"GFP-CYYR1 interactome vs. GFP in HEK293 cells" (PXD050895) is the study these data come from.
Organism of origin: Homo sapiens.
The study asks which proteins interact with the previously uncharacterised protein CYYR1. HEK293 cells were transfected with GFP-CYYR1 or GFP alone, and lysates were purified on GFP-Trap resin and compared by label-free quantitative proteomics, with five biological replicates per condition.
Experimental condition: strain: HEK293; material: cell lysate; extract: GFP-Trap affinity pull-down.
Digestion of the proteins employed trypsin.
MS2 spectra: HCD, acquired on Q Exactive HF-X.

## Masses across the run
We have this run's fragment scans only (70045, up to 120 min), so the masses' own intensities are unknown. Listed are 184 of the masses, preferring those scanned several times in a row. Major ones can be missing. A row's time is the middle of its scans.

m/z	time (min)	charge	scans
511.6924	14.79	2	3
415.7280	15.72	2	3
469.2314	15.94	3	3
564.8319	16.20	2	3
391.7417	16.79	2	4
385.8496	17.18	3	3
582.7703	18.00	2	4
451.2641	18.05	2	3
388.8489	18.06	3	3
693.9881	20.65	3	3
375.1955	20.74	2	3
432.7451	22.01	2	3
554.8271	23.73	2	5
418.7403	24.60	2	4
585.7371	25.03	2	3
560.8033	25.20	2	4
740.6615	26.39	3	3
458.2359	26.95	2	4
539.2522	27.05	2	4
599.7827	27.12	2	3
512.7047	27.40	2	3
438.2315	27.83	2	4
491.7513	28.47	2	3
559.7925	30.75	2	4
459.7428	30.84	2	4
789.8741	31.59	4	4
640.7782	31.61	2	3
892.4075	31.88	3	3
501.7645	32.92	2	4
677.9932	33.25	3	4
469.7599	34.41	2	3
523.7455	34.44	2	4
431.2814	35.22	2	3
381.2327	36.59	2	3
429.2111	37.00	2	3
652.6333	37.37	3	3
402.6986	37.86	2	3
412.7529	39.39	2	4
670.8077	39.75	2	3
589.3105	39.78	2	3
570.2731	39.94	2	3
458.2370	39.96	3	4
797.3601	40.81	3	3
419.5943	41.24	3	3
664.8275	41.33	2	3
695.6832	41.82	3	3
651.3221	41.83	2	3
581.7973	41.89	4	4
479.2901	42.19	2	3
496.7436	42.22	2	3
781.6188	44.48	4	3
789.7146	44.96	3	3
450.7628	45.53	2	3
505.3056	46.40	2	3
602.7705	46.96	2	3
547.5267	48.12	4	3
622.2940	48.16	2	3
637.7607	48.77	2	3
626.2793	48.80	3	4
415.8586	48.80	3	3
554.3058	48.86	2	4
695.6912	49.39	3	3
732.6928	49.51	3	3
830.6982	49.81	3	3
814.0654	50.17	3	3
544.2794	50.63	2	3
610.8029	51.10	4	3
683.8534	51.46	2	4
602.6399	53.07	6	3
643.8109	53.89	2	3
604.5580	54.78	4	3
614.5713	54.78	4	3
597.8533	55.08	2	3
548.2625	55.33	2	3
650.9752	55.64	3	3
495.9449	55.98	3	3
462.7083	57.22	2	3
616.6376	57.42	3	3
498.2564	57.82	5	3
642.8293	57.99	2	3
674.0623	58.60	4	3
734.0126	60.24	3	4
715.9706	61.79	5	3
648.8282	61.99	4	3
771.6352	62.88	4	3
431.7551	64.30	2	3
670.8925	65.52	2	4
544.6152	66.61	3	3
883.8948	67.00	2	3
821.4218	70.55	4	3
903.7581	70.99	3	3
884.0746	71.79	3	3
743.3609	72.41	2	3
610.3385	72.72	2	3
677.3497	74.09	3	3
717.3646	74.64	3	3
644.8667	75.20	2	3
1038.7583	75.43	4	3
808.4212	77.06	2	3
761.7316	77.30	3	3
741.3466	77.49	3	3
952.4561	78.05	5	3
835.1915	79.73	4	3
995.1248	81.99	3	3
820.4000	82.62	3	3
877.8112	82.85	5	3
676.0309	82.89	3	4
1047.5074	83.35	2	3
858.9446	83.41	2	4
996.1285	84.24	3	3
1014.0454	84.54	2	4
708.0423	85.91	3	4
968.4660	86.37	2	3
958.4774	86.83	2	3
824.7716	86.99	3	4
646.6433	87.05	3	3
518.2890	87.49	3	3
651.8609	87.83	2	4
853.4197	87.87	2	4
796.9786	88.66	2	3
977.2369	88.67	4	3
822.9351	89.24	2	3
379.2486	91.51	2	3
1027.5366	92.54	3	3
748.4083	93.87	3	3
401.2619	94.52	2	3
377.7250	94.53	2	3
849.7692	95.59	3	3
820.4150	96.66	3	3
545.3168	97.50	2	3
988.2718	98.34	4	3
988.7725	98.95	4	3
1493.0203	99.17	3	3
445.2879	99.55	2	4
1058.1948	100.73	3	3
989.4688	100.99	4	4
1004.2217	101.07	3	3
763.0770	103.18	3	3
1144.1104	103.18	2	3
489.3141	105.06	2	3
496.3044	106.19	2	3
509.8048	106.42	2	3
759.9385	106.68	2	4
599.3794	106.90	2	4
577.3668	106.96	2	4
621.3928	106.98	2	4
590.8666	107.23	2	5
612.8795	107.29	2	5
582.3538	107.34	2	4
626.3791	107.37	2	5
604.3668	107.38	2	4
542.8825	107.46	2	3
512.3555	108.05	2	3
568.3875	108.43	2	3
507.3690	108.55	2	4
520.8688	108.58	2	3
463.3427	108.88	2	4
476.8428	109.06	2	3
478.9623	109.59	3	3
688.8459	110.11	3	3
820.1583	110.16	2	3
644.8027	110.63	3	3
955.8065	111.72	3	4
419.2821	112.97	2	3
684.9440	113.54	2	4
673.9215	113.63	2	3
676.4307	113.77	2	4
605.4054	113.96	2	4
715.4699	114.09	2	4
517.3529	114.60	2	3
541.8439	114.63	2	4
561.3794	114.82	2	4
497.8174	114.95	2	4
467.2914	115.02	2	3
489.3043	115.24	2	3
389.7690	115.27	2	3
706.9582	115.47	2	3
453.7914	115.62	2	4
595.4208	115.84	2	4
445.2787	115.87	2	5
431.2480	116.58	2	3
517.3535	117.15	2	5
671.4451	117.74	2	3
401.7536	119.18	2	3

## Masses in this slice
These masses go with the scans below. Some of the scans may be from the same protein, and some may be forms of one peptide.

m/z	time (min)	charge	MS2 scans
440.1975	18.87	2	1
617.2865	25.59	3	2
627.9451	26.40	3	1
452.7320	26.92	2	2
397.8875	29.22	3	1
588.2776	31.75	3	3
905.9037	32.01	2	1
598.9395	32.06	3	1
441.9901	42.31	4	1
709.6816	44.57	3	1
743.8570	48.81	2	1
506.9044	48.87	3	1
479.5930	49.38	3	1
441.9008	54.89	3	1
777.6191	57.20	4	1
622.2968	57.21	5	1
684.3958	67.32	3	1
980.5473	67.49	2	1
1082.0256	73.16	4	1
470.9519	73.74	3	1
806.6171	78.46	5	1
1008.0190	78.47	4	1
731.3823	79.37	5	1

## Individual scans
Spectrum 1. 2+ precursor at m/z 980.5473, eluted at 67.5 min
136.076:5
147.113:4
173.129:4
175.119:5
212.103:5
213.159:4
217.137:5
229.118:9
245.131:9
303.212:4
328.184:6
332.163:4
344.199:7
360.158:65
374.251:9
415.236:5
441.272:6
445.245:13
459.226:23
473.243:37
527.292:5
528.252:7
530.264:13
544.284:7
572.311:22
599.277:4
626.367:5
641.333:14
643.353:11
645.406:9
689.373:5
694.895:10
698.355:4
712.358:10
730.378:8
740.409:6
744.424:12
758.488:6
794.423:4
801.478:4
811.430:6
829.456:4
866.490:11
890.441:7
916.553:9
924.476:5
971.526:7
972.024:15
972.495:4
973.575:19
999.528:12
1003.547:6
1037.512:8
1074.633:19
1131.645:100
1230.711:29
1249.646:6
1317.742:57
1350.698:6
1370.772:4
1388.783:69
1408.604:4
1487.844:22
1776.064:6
Peptide call: LDMLVASVGTGGTITGIARK
Match confidence: confident
Alternatives: none
Fragment matches:
1131.645,y12
1388.783,y15
360.158,b3
1317.742,y14
473.243,b4
1230.711,y13
459.226,int. DMLV
572.311,b5
1487.844,y16
1074.633,y11
973.575,y10
972.024,precursor-NH3++
445.245,a4
744.424,y16++
643.353,b6
866.490,y18++
712.358,b7-H2O
694.895,y15++
245.131,int. ML
374.251,y3
229.118,b2
645.406,y6
916.553,y9
730.378,b7
344.199,int. MLV
758.488,y7
811.430,b8-H2O
217.137,int. ML-CO
415.236,int. MLVA
1370.772,y15-H2O
303.212,y2
332.163,a3
829.456,b8
213.159,int. LV
147.113,y1

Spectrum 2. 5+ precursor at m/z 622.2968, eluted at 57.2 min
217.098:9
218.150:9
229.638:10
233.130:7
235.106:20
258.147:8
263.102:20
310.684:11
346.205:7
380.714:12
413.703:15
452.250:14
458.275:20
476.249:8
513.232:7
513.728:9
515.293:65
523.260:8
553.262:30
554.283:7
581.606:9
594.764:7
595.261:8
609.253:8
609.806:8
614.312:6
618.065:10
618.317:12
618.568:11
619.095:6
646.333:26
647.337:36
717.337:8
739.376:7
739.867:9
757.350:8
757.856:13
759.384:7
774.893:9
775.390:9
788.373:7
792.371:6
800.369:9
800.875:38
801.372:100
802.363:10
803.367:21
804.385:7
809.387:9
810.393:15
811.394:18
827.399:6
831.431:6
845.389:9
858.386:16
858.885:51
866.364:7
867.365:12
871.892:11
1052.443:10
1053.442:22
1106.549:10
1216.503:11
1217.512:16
Peptide call: FENRDQYSHLLSDHFLPYQGHNSFR
Match confidence: probable
Alternatives: none
Fragment matches:
800.875,y13-NH3++
553.262,y9++
803.367,b13++
871.892,b14++
845.389,y7
809.387,y13++
800.369,y13-H2O++
581.606,b14+++
523.260,y4
609.806,y10++
717.337,y6
827.399,y7-H2O
Looks chimeric with: FDSSDRSAWYMGPVSR, 3+, precursor 620.95. Ions: b2 263.102, y4 458.275, y5 515.293, y6 646.333, b8 866.364, b9 1052.443

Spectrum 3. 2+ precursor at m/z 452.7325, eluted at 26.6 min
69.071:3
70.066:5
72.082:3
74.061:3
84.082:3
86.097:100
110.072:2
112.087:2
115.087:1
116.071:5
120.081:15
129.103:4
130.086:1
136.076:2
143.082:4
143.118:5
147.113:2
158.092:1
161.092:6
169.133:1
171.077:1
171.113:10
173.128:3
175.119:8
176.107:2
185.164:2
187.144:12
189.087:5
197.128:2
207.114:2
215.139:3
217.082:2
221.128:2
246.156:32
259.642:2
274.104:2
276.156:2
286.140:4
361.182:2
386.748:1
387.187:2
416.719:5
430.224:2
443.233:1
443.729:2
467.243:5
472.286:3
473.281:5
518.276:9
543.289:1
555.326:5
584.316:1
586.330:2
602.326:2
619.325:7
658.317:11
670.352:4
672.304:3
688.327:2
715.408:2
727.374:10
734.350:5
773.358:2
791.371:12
Peptide call: IGDTPM(+15.99)VR
Match confidence: confident
Alternatives: none
Fragment matches:
86.097,imm L/I
791.371,y7
727.374,y7-CH4SO
171.113,b2
518.276,y4
175.119,y1
619.325,y5
70.066,imm P
143.118,a2
189.087,int. DT-CO
555.326,y5-CH4SO
734.350,y6
286.140,b3
670.352,y6-CH4SO
74.061,imm T
72.082,imm V
443.729,precursor-H2O++
112.087,imm R-NH3
387.187,b4
217.082,int. DT
773.358,y7-H2O
259.642,y4++
274.104,int. GDT
158.092,y1-NH3

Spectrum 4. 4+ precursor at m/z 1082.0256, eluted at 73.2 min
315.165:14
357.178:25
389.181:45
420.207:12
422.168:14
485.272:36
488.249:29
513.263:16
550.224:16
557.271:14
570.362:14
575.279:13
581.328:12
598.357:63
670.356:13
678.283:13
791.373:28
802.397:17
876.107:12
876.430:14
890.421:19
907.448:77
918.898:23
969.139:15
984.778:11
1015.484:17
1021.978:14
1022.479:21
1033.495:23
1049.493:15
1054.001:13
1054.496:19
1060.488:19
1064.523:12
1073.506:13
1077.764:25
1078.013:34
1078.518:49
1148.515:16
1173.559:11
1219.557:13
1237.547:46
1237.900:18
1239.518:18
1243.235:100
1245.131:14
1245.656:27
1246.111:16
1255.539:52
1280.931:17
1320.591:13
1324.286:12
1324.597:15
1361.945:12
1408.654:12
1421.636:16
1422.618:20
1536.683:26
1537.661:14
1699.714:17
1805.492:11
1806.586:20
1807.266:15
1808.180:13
Peptide call: LKNEIPNSHILDQYRNASNPLAHYDTTADEILQQCDGK
Match confidence: probable
Alternatives: none
Fragment matches:
1243.235,y33+++
598.357,b5
485.272,b4
1078.013,precursor-NH3++++ isotope
791.373,y7
1536.683,y14
1077.764,precursor-NH3++++
918.898,y16++
1033.495,y9
1060.488,y28+++
1280.931,y34+++
1699.714,y15
1015.484,y9-H2O
1421.636,y13
550.224,y5
1148.515,y10
1245.131,b22++
422.168,y4
1320.591,y12
678.283,y6
1219.557,y11
1361.945,y36+++
581.328,b5-NH3
876.107,b23+++

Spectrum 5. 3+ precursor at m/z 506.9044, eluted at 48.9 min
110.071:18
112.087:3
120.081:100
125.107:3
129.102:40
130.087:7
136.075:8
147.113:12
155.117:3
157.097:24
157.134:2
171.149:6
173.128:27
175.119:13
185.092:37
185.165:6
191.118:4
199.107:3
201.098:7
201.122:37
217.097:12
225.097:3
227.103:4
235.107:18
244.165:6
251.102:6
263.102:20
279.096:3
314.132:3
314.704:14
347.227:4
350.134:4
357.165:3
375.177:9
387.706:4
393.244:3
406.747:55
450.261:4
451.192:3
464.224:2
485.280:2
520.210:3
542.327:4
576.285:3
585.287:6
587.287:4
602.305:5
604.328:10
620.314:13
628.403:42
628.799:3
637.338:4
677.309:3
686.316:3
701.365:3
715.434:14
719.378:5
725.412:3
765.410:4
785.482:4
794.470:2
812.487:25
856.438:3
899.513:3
Peptide call: FDSPESHVGVAW(+31.99)R
Match confidence: likely
Alternatives: none
Fragment matches:
120.081,imm F
263.102,b2
235.107,a2
110.071,imm H
620.314,y5
175.119,y1
375.177,y2-H2O
585.287,y10++
719.378,y6
350.134,b3
628.799,y11++
314.132,int. SPE
576.285,y10-H2O++
112.087,imm R-NH3
856.438,y7
677.309,y12-H2O++
686.316,y12++
451.192,int. PESH
464.224,y3

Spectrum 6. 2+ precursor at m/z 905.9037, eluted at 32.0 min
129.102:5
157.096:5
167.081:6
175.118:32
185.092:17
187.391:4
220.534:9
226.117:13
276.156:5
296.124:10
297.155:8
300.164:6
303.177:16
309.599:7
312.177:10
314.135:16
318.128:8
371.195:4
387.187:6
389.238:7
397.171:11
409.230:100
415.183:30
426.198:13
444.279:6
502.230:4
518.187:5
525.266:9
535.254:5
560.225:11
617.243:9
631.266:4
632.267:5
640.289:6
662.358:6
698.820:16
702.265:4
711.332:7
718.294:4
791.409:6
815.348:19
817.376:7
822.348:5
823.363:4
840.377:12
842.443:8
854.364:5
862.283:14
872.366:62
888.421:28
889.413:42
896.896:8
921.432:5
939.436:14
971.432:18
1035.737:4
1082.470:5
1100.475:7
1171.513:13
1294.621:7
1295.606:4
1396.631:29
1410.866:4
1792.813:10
Peptide call: PSETPQAEVGPTGC(+47.98)PHR
Match confidence: probable
Alternatives: none
Fragment matches:
409.230,y3
872.366,y8
175.118,y1
415.183,b4
1396.631,y13
815.348,y7
971.432,y9
185.092,b2
314.135,b3
698.820,y13++
939.436,b9
1171.513,y11
426.198,int. PQAE
226.117,int. PQ
840.377,b8
397.171,b4-H2O
560.225,y4
296.124,b3-H2O
312.177,y2
617.243,y5
525.266,int. PQAEV
318.128,int. SET
297.155,int. PQA
896.896,precursor-H2O++
1100.475,y10
711.332,b7
640.289,b6
387.187,a4
167.081,b2-H2O
1082.470,y10-H2O
157.096,a2
854.364,y8-H2O
921.432,b9-H2O
822.348,b8-H2O
718.294,y6

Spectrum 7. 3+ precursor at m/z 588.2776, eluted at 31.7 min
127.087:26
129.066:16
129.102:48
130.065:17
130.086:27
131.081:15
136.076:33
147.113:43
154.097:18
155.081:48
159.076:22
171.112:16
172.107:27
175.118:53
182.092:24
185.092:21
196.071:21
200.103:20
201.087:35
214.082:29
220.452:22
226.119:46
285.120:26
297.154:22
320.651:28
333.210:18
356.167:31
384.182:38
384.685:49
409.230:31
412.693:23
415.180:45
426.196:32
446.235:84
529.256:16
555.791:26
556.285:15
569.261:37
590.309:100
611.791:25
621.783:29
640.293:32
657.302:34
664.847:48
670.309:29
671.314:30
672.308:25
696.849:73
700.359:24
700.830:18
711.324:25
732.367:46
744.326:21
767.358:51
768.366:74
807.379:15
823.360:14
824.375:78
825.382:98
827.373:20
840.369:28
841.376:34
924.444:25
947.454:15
Relative to scan 6, the neutral mass is about 47.98 Da lighter. Shared peaks include that scan's b2, b4, b6, b7, b8, y1 and y3. Shifted by that mass: that scan's y5 to 569.261, y6 to 670.309, y7 to 767.358, y8 to 824.375.
Peptide call: PSETPQAEVGPTGCPHR
Match confidence: confident
Alternatives: none
Fragment matches:
824.375,y8
175.118,y1
767.358,y7
415.180,b4
384.182,y7++
569.261,y5
640.293,b6
426.196,int. PQAE
409.230,y3
670.309,y6
840.369,b8
711.324,b7
412.693,y8++
297.154,int. PQA
185.092,b2

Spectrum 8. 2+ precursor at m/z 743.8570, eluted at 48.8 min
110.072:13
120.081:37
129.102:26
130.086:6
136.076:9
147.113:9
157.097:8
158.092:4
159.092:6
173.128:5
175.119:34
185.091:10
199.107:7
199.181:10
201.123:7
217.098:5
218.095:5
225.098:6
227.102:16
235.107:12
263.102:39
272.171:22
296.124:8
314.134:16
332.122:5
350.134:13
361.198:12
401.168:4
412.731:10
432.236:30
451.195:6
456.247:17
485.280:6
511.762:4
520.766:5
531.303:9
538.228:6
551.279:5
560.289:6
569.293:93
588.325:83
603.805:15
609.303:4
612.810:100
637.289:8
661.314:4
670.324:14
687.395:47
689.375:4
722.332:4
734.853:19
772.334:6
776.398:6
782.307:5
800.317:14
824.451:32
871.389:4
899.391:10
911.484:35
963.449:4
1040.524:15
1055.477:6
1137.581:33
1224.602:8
Peptide call: FDSPESHVGVAWR
Match confidence: confident
Alternatives: none
Fragment matches:
612.810,y11++
569.293,y10++
588.325,y5
687.395,y6
263.102,b2
120.081,imm F
911.484,y8
175.119,y1
1137.581,y10
824.451,y7
432.236,y3
129.102,int. VG-CO
734.853,precursor-H2O++
456.247,y8++
227.102,int. PE
314.134,int. SPE
1040.524,y9
603.805,y11-H2O++
800.317,b7
670.324,y12++
110.072,imm H
350.134,b3
361.198,y2
235.107,a2
412.731,y7++
185.091,int. SP
899.391,b8
531.303,y4
157.097,int. VG
296.124,int. SPE-H2O
1224.602,y11
199.107,int. PE-CO
1055.477,b10
225.098,int. SH
560.289,y10-H2O++
451.195,int. PESH
159.092,imm W
782.307,b7-H2O
520.766,y9++
332.122,b3-H2O
401.168,int. SPES
661.314,y12-H2O++
158.092,y1-NH3
511.762,y9-H2O++
871.389,a8

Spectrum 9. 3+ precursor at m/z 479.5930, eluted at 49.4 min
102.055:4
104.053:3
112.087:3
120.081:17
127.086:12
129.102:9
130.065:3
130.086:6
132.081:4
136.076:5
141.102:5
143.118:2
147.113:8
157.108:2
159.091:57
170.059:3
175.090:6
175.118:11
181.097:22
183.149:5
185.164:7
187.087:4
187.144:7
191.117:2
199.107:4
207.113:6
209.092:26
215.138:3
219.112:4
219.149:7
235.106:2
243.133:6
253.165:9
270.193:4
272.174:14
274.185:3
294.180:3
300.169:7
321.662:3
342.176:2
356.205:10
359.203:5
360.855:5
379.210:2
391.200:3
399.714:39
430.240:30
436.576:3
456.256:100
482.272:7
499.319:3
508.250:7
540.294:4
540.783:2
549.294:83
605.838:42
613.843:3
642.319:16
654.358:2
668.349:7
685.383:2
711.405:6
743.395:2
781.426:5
Peptide call: EPLWIRPDAPSR
Match confidence: confident
Alternatives: none
Fragment matches:
456.256,y8++
549.294,y9++
159.091,imm W
605.838,y10++
399.714,y7++
430.240,y4
209.092,b2-H2O
642.319,y6
272.174,int. LW-CO
175.118,y1
300.169,int. LW
508.250,b4-H2O
482.272,int. IRPD
207.113,y4-NH3++
359.203,y3
540.294,y9-H2O++
199.107,a2
270.193,int. IR
102.055,a1
321.662,y6++
436.576,y11+++
391.200,y7-NH3++
112.087,imm R-NH3
157.108,y1-H2O
654.358,y11++
342.176,y3-NH3
540.783,y9-NH3++

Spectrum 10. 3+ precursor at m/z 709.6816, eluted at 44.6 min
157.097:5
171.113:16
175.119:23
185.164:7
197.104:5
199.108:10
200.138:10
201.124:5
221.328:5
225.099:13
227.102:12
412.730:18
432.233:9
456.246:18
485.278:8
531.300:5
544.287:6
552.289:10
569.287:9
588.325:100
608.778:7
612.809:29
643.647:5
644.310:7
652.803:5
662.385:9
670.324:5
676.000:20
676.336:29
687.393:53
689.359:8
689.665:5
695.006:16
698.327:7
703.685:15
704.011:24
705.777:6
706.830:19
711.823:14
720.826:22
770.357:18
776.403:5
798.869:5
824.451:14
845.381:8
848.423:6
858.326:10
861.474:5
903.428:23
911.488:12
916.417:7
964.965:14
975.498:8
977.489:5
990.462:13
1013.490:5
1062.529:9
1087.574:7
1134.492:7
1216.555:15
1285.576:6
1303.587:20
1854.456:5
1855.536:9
Against scan 8, this peptide measures about 640.32 Da heavier. The peaks in common include that scan's y6, y7, y7++, y8, y8++, y10++, y11++ and y12++. Shifted by that mass: that scan's b2 to 903.428 (b8 here), b3 to 990.462 (b9 here).
Peptide call: TPTNARFDSPESHVGVAWR
Match confidence: confident
Alternatives: none
Fragment matches:
588.325,y5
687.393,y6
612.809,y11++
676.336,y18+++ isotope
704.011,precursor-NH3+++
903.428,b8
175.119,y1
720.826,b13++
676.000,y18+++
1303.587,b12
412.730,y7++
770.357,b14++
456.246,y8++
171.113,a2
1216.555,b11
703.685,precursor-H2O+++
711.823,b13-H2O++
964.965,y17++
824.451,y7
990.462,b9
225.099,int. SH
911.488,y8
227.102,int. PE
199.108,b2
569.287,y10++
432.233,y3
608.778,b11++
1285.576,b12-H2O
531.300,y4
157.097,int. VG
670.324,y12++
1013.490,y18++
643.647,y17+++
197.104,int. SH-CO
798.869,b15++

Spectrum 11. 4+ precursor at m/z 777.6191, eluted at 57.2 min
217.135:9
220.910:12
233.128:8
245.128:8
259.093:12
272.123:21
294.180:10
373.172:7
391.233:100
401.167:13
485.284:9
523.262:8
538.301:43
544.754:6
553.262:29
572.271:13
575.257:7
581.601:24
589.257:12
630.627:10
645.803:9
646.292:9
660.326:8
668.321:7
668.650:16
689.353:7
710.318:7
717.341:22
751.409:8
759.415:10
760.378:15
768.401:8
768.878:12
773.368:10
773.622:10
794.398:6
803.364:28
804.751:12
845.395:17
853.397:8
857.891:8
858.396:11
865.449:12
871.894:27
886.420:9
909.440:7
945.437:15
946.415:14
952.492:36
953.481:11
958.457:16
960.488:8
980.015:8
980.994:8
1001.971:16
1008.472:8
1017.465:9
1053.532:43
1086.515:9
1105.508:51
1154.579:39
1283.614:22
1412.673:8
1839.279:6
Same neutral mass as scan 2, in a different charge state and at about the same time. Recurring here: scan 2's b13++, b14++, b14+++, y4, y6, y7 and y9++.
Peptide call: FENRDQYSHLLSDHFLPYQGHNSFR
Match confidence: confident
Alternatives: none
Fragment matches:
1105.508,y9
553.262,y9++
803.364,b13++
871.894,b14++
581.601,b14+++
717.341,y6
845.395,y7
1001.971,b16++
668.650,b16+++ isotope
945.437,b15++
589.257,b9++
773.368,y19+++
630.627,b15+++
645.803,b10++
523.262,y4
1008.472,y8
660.326,y5
668.321,b16+++
909.440,y15++
544.754,y9-NH3++

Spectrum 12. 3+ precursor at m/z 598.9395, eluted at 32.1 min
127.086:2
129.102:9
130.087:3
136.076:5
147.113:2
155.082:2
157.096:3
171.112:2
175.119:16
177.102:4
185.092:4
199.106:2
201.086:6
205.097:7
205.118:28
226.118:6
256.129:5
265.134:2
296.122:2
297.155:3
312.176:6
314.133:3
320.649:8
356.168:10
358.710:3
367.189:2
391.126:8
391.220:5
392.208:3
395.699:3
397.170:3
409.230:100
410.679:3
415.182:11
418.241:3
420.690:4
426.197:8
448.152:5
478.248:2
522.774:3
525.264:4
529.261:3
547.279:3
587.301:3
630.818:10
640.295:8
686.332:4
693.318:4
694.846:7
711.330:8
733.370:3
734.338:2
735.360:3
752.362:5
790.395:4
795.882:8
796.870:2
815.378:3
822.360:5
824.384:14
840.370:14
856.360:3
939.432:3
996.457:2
Against scan 7, the neutral mass is about 31.99 Da heavier. Shared peaks include scan 7's b2, b4, b6, b7, b8, y1 and y3. Shifted by that mass: scan 7's y8 to 856.360.
Peptide call: PSETPQAEVGPTGC(+31.99)PHR
Match confidence: likely
Alternatives: none
Fragment matches:
409.230,y3
205.118,y3++
175.119,y1
840.370,b8
415.182,b4
640.295,b6
391.126,int. PTGC(+31.99)
711.330,b7
426.197,int. PQAE
312.176,y2
201.086,int. AE
226.118,int. PQ
822.360,b8-H2O
256.129,int. GPT
391.220,y3-H2O
525.264,int. PQAEV
185.092,b2
693.318,b7-H2O
297.155,int. PQA
397.170,b4-H2O
939.432,b9
392.208,y3-NH3
314.133,b3
157.096,a2
856.360,y8
155.082,int. GP
127.086,int. GP-CO
296.122,b3-H2O
171.112,int. TP-CO
199.106,int. TP
996.457,b10

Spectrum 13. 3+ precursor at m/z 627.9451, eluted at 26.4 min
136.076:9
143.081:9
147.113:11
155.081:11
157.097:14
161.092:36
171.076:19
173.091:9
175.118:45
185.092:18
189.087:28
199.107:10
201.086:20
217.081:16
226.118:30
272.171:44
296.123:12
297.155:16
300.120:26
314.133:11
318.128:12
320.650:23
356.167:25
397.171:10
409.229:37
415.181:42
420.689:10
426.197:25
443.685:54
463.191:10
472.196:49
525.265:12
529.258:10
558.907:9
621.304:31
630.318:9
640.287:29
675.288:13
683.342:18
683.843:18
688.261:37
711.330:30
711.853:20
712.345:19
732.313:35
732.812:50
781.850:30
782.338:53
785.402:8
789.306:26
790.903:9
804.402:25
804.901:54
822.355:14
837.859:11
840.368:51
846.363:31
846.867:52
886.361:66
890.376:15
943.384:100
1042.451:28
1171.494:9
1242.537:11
Relative to scan 7, this peptide measures about 119.00 Da heavier. The peaks in common include that scan's b2, b4, b6, b7, b8, y1 and y3. Moved by the same mass, divided by the ion's charge: that scan's y5 to 688.261, y6 to 789.306, y7 to 886.361, y7++ to 443.685, y8 to 943.384.
Peptide call: PSETPQAEVGPTGC(+119.00)PHR
Match confidence: probable
Alternatives: none
Fragment matches:
943.384,y8
886.361,y7
443.685,y7++
840.368,b8
472.196,y8++
175.118,y1
415.181,b4
688.261,y5
409.229,y3
711.330,b7
226.118,int. PQ
640.287,b6
189.087,int. SE-CO
1042.451,y9
300.120,int. SET-H2O
789.306,y6
426.197,int. PQAE
201.086,int. AE
185.092,b2
297.155,int. PQA
217.081,int. SE
822.355,b8-H2O
157.097,a2
318.128,int. SET
525.265,int. PQAEV
296.123,b3-H2O
155.081,int. GP
1242.537,y11
314.133,b3
397.171,b4-H2O
463.191,y8-H2O++
199.107,int. TP
173.091,int. AE-CO
1171.494,y10

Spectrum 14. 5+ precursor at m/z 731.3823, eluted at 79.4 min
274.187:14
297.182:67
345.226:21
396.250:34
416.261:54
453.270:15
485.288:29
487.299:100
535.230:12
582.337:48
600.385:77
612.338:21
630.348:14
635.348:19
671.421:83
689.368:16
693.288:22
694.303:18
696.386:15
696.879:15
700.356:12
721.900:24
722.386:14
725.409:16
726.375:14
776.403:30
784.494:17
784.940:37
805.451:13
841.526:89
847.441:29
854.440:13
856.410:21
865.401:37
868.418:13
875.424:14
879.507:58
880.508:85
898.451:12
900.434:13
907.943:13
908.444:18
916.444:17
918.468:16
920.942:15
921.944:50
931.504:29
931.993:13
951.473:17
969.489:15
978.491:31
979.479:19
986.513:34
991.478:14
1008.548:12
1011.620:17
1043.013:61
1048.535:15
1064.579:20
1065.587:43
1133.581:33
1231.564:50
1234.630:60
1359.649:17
Peptide call: MIEDAERDGTLKPGDTIIEPTSGNTGIGLALAAAVR
Match confidence: probable
Alternatives: none
Fragment matches:
487.299,y5
841.526,y9
671.421,y7
600.385,y6
1043.013,b19++
416.261,y4
1231.564,b11
921.944,b17++
784.940,y17++
865.401,b16++
978.491,b18++
856.410,b16-H2O++
345.226,y3
1359.649,b12
1011.620,y11
784.494,y8
453.270,int. IIEP
969.489,b18-H2O++
274.187,y2
900.434,b26+++

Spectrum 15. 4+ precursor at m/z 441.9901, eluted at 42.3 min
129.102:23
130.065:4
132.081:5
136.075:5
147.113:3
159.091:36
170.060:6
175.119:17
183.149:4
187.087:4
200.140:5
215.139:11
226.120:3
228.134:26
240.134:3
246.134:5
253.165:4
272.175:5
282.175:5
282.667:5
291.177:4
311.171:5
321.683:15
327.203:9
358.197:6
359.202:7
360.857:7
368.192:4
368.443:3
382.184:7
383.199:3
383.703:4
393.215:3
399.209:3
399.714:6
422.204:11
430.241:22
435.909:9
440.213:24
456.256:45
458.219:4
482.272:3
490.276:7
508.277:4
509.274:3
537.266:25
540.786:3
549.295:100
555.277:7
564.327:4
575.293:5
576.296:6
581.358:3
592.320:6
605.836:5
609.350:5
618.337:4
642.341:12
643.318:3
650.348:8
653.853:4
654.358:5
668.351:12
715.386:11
Compared with scan 9, the neutral mass is about 328.17 Da heavier. The peaks in common include that scan's y1, y3, y4, y7++, y8++, y9++, y10++ and y11++.
Peptide call: EAKEPLWIRPDAPSR
Match confidence: confident
Alternatives: none
Fragment matches:
549.295,y9++
456.256,y8++
159.091,imm W
537.266,b5-H2O
440.213,b4-H2O
430.241,y4
175.119,y1
668.351,b6
650.348,b6-H2O
555.277,b5
359.202,y3
399.714,y7++
311.171,b3-H2O
200.140,int. AK
605.836,y10++
654.358,y11++
458.219,b4
482.272,int. IRPD
540.786,y9-NH3++

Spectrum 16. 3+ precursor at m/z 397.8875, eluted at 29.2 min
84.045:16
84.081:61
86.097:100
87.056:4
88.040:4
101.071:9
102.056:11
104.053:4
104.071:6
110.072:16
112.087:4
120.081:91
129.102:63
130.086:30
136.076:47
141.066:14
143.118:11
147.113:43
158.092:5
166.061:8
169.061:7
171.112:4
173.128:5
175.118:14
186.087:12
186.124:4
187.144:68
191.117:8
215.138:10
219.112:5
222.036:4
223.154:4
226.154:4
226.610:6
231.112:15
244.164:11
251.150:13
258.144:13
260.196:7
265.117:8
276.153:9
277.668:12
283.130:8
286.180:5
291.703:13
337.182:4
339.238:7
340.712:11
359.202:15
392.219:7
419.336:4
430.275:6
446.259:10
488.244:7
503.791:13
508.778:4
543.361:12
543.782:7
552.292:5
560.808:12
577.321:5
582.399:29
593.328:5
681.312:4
Peptide call: ANLRQYGLEK
Match confidence: confident
Alternatives: none
Fragment matches:
86.097,imm L/I
129.102,y1-H2O
84.081,imm K-NH3
136.076,imm Y
147.113,y1
130.086,y1-NH3
84.045,imm E-H2O
503.791,y8++
258.144,y2-H2O
560.808,y9++
186.087,b2
102.056,imm E
446.259,y4
101.071,imm Q
276.153,y2
169.061,b2-NH3
158.092,a2
552.292,y9-NH3++
87.056,imm N
112.087,imm R-NH3

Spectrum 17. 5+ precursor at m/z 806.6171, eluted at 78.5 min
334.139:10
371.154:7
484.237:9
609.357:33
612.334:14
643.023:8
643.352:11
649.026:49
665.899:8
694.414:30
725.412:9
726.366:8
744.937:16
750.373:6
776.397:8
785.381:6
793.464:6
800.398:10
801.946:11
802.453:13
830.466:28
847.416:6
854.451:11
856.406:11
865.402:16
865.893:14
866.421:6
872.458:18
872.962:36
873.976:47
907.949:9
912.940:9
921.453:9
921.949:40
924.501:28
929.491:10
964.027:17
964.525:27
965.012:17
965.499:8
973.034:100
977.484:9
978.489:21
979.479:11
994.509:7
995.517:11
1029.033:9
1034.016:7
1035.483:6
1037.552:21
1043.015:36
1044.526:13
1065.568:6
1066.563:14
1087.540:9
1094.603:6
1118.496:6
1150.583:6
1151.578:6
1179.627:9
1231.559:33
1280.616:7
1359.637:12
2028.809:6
Compared with scan 14, the neutral mass is about 376.17 Da heavier. The peaks in common include scan 14's b11, b12, b16++, b17++, b18++ and b19++. Moved by the same mass, divided by the ion's charge: scan 14's y17++ to 973.034 (y20++ here).
Peptide call: MIEDAERDGTLKPGDTIIEPTSGNTGIGLALAAAVRGYR
Match confidence: probable
Alternatives: none
Fragment matches:
973.034,y20++
649.026,y20+++
873.976,y18++
921.949,b17++
1043.015,b19++
1231.559,b11
609.357,y12++
694.414,y14++
830.466,y17++
924.501,y19++
964.525,y20-NH3++
978.489,b18++
1037.552,y21++
964.027,y20-H2O++
744.937,y15++
865.402,b16++
802.453,y16++ isotope
1359.637,b12
801.946,y16++
856.406,b16-H2O++
1029.033,y21-NH3++
912.940,b17-H2O++
484.237,int. PGDTI
665.899,y13++
1034.016,b19-H2O++
371.154,int. PGDT
1118.496,b10

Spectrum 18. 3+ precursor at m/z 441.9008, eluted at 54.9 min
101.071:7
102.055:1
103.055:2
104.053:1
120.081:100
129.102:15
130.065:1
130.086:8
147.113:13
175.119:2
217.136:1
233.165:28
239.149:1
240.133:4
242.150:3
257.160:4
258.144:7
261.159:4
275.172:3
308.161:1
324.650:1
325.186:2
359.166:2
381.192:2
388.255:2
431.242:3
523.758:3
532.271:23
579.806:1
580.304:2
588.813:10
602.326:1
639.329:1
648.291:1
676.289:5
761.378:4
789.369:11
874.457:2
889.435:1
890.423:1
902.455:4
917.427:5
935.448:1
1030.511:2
Peptide call: FLSDRWMLQK
Match confidence: confident
Alternatives: none
Fragment matches:
120.081,imm F
233.165,a2
532.271,y8++
129.102,y1-H2O
147.113,y1
588.813,y9++
130.086,y1-NH3
101.071,imm Q
258.144,y2-NH3
257.160,y2-H2O
261.159,b2
523.758,y8-NH3++
275.172,y2
431.242,y6++
242.150,int. LQ
580.304,y9-NH3++
359.166,int. SDR
388.255,y3
104.053,imm M
579.806,y9-H2O++

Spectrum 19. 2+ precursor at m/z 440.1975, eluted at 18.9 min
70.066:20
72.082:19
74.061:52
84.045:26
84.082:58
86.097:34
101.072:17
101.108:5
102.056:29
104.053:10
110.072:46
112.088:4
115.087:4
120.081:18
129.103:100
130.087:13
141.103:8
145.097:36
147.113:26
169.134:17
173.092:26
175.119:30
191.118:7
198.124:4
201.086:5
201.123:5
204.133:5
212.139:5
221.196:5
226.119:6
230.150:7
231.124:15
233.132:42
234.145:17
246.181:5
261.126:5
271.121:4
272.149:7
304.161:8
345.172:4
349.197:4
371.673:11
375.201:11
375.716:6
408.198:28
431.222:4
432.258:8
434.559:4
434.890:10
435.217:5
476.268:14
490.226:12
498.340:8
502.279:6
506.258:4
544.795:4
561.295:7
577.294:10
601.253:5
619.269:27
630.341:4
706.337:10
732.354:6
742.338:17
Peptide call: M(+15.99)IEDAER
Match confidence: confident
Alternatives: none
Fragment matches:
233.132,a2
86.097,imm L/I
175.119,y1
102.056,imm E
408.198,precursor-CH4SO++
619.269,y5
84.045,imm E-H2O
490.226,y4
375.201,y3
104.053,imm M
304.161,y2
732.354,y6
261.126,b2
601.253,y5-H2O
112.088,imm R-NH3
Looks chimeric with: MRLTQEEKER, 3+, precursor 440.56. Ions: y3 432.258, b4 502.279, y4 561.295, b5 630.341

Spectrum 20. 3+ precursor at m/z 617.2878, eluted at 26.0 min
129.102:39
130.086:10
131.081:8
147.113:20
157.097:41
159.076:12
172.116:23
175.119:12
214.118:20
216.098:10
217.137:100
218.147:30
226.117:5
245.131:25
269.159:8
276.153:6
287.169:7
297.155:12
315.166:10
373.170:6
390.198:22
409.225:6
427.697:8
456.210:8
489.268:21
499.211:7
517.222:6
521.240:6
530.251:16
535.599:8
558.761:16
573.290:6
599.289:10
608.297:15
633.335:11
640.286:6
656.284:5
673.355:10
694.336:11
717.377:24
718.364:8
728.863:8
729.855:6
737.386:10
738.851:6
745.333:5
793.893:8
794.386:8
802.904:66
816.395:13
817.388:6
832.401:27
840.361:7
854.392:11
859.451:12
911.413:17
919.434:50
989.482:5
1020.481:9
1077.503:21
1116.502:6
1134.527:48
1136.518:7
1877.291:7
Relative to scan 7, this peptide measures about 87.03 Da heavier. Shared peaks include that scan's b6 and b8. Shifted by that mass, divided by the ion's charge: that scan's y5 to 656.284 (y6 here), y7 to 854.392 (y8 here), y7++ to 427.697 (y8++ here), y8 to 911.413 (y9 here), y8++ to 456.210 (y9++ here).
Peptide call: PSETPQAEVGPTGCPHRS
Match confidence: possible
Alternatives: none
Fragment matches:
157.097,a2
911.413,y9
854.392,y8
456.210,y9++
427.697,y8++
840.361,b8
640.286,b6
656.284,y6

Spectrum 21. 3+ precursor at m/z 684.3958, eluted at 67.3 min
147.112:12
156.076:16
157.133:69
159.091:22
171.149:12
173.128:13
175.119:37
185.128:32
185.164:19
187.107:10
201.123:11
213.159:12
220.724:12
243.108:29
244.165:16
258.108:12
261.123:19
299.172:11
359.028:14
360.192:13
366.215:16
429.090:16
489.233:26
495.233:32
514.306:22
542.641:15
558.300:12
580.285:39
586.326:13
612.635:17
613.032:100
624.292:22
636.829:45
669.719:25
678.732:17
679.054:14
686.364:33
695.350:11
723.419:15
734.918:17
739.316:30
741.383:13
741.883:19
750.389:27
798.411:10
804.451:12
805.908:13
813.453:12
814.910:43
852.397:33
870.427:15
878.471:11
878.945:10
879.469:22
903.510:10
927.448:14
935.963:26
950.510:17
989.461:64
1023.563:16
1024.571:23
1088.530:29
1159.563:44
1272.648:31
Peptide call: VDVLRALGAEIVRTPTNAR
Match confidence: probable
Alternatives: none
Fragment matches:
613.032,y17+++
175.119,y1
1024.571,b10
514.306,y9++
678.732,precursor-NH3+++
734.918,y14++
360.192,y3
558.300,y5
804.451,y15-NH3++
187.107,a2
798.411,y7-NH3
903.510,b17++

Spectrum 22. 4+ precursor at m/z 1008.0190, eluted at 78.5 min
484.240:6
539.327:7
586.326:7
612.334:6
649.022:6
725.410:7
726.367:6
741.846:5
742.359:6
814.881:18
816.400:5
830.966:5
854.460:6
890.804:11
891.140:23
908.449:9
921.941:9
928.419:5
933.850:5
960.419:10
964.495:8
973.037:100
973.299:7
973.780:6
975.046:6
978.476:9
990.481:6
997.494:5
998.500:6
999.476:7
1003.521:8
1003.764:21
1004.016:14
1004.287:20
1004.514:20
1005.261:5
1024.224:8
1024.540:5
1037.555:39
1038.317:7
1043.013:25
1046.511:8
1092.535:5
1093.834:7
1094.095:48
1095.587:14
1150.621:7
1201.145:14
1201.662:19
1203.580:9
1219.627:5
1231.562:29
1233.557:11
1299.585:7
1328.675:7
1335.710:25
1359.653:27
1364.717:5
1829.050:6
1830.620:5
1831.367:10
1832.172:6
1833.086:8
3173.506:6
The same neutral mass as scan 17, at another charge and at about the same time. Shared peaks include scan 17's b11, b12, b17++, b18++, b19++, y20++, y20+++ and y21++.
Peptide call: MIEDAERDGTLKPGDTIIEPTSGNTGIGLALAAAVRGYR
Match confidence: possible
Alternatives: none
Fragment matches:
973.037,y20++
1094.095,y22++
1037.555,y21++
1231.562,b11
1359.653,b12
1335.710,y27++
1043.013,b19++
891.140,y27+++ isotope
1003.764,precursor-NH3++++
814.881,b15++
1201.145,y24++
1004.016,precursor-NH3++++ isotope
890.804,y27+++
960.419,b8
921.941,b17++
978.476,b18++
1003.521,precursor-H2O++++
1150.621,y23++
484.240,int. PGDTI
649.022,y20+++

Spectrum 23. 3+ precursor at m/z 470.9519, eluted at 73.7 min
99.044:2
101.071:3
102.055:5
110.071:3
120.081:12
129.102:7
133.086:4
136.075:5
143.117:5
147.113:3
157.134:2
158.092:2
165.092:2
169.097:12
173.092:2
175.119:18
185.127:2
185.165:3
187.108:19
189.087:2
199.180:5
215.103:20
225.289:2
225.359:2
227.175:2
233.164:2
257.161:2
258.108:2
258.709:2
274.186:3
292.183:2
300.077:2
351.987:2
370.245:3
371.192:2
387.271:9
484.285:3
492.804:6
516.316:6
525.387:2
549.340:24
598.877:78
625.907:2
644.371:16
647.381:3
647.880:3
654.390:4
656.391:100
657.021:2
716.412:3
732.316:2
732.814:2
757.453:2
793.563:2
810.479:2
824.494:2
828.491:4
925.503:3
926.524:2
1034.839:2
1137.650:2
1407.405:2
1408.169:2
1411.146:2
Peptide call: VDVLRALGAEIVR
Match confidence: confident
Alternatives: none
Fragment matches:
656.391,y12++
598.877,y11++
549.340,y10++
215.103,b2
187.108,a2
175.119,y1
644.371,y6
387.271,y3
492.804,y9++
516.316,y4
102.055,imm E
828.491,y8
654.390,b6
274.186,y2
370.245,y3-NH3
484.285,y9-NH3++
647.880,y12-NH3++
647.381,y12-H2O++
257.161,y2-NH3
810.479,y8-H2O
158.092,y1-NH3
292.183,b5++
185.127,int. AL
757.453,y7
824.494,b8
1137.650,b11
258.108,int. GAE
157.134,int. AL-CO
371.192,int. LGAE

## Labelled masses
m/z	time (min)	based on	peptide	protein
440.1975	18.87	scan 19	M(+15.99)IEDAER	CBS
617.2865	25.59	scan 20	PSETPQAEVGPTGCPHRS (uncertain)	CBS, if the peptide is right
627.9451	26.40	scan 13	PSETPQAEVGPTGC(+119.00)PHR	CBS
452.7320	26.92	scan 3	IGDTPM(+15.99)VR	CBS
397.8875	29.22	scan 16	ANLRQYGLEK	TRMT11
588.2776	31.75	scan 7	PSETPQAEVGPTGCPHR	CBS
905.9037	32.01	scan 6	PSETPQAEVGPTGC(+47.98)PHR	CBS
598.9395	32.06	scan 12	PSETPQAEVGPTGC(+31.99)PHR (uncertain)	CBS, if the peptide is right
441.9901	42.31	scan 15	EAKEPLWIRPDAPSR	CBS
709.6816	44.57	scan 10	TPTNARFDSPESHVGVAWR	CBS
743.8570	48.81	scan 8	FDSPESHVGVAWR	CBS
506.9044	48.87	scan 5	FDSPESHVGVAW(+31.99)R (uncertain)	CBS, if the peptide is right
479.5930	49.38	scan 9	EPLWIRPDAPSR	CBS
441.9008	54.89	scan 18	FLSDRWMLQK	CBS
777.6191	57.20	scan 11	FENRDQYSHLLSDHFLPYQGHNSFR	TRMT11
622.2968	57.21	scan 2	FENRDQYSHLLSDHFLPYQGHNSFR	TRMT11
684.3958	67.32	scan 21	VDVLRALGAEIVRTPTNAR	CBS
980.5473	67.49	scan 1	LDMLVASVGTGGTITGIARK	CBS
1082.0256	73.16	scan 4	LKNEIPNSHILDQYRNASNPLAHYDTTADEILQQCDGK	CBS
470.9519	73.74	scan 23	VDVLRALGAEIVR	CBS
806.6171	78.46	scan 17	MIEDAERDGTLKPGDTIIEPTSGNTGIGLALAAAVRGYR	CBS
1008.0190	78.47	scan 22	MIEDAERDGTLKPGDTIIEPTSGNTGIGLALAAAVRGYR (uncertain)	CBS, if the peptide is right
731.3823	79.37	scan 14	MIEDAERDGTLKPGDTIIEPTSGNTGIGLALAAAVR	CBS

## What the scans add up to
- Scans 1, 3, 4, 6, 7, 8, 9, 10, 13, 14, 15, 17, 18, 19, 21 and 23: 14 peptides of Cystathionine beta-synthase (CBS, P35520). These scans cover residues 2-18, 37-51, 84-91, 126-164, 178-267 and 385-394 of its 551 residues. Scans 5, 12, 20 and 22 may belong here too.
- Scans 2, 11 and 16: 2 peptides of tRNA (guanine(10)-N(2))-methyltransferase TRMT11 (TRMT11, Q7Z4G4). These scans cover residues 272-281 and 419-443 of its 463 residues.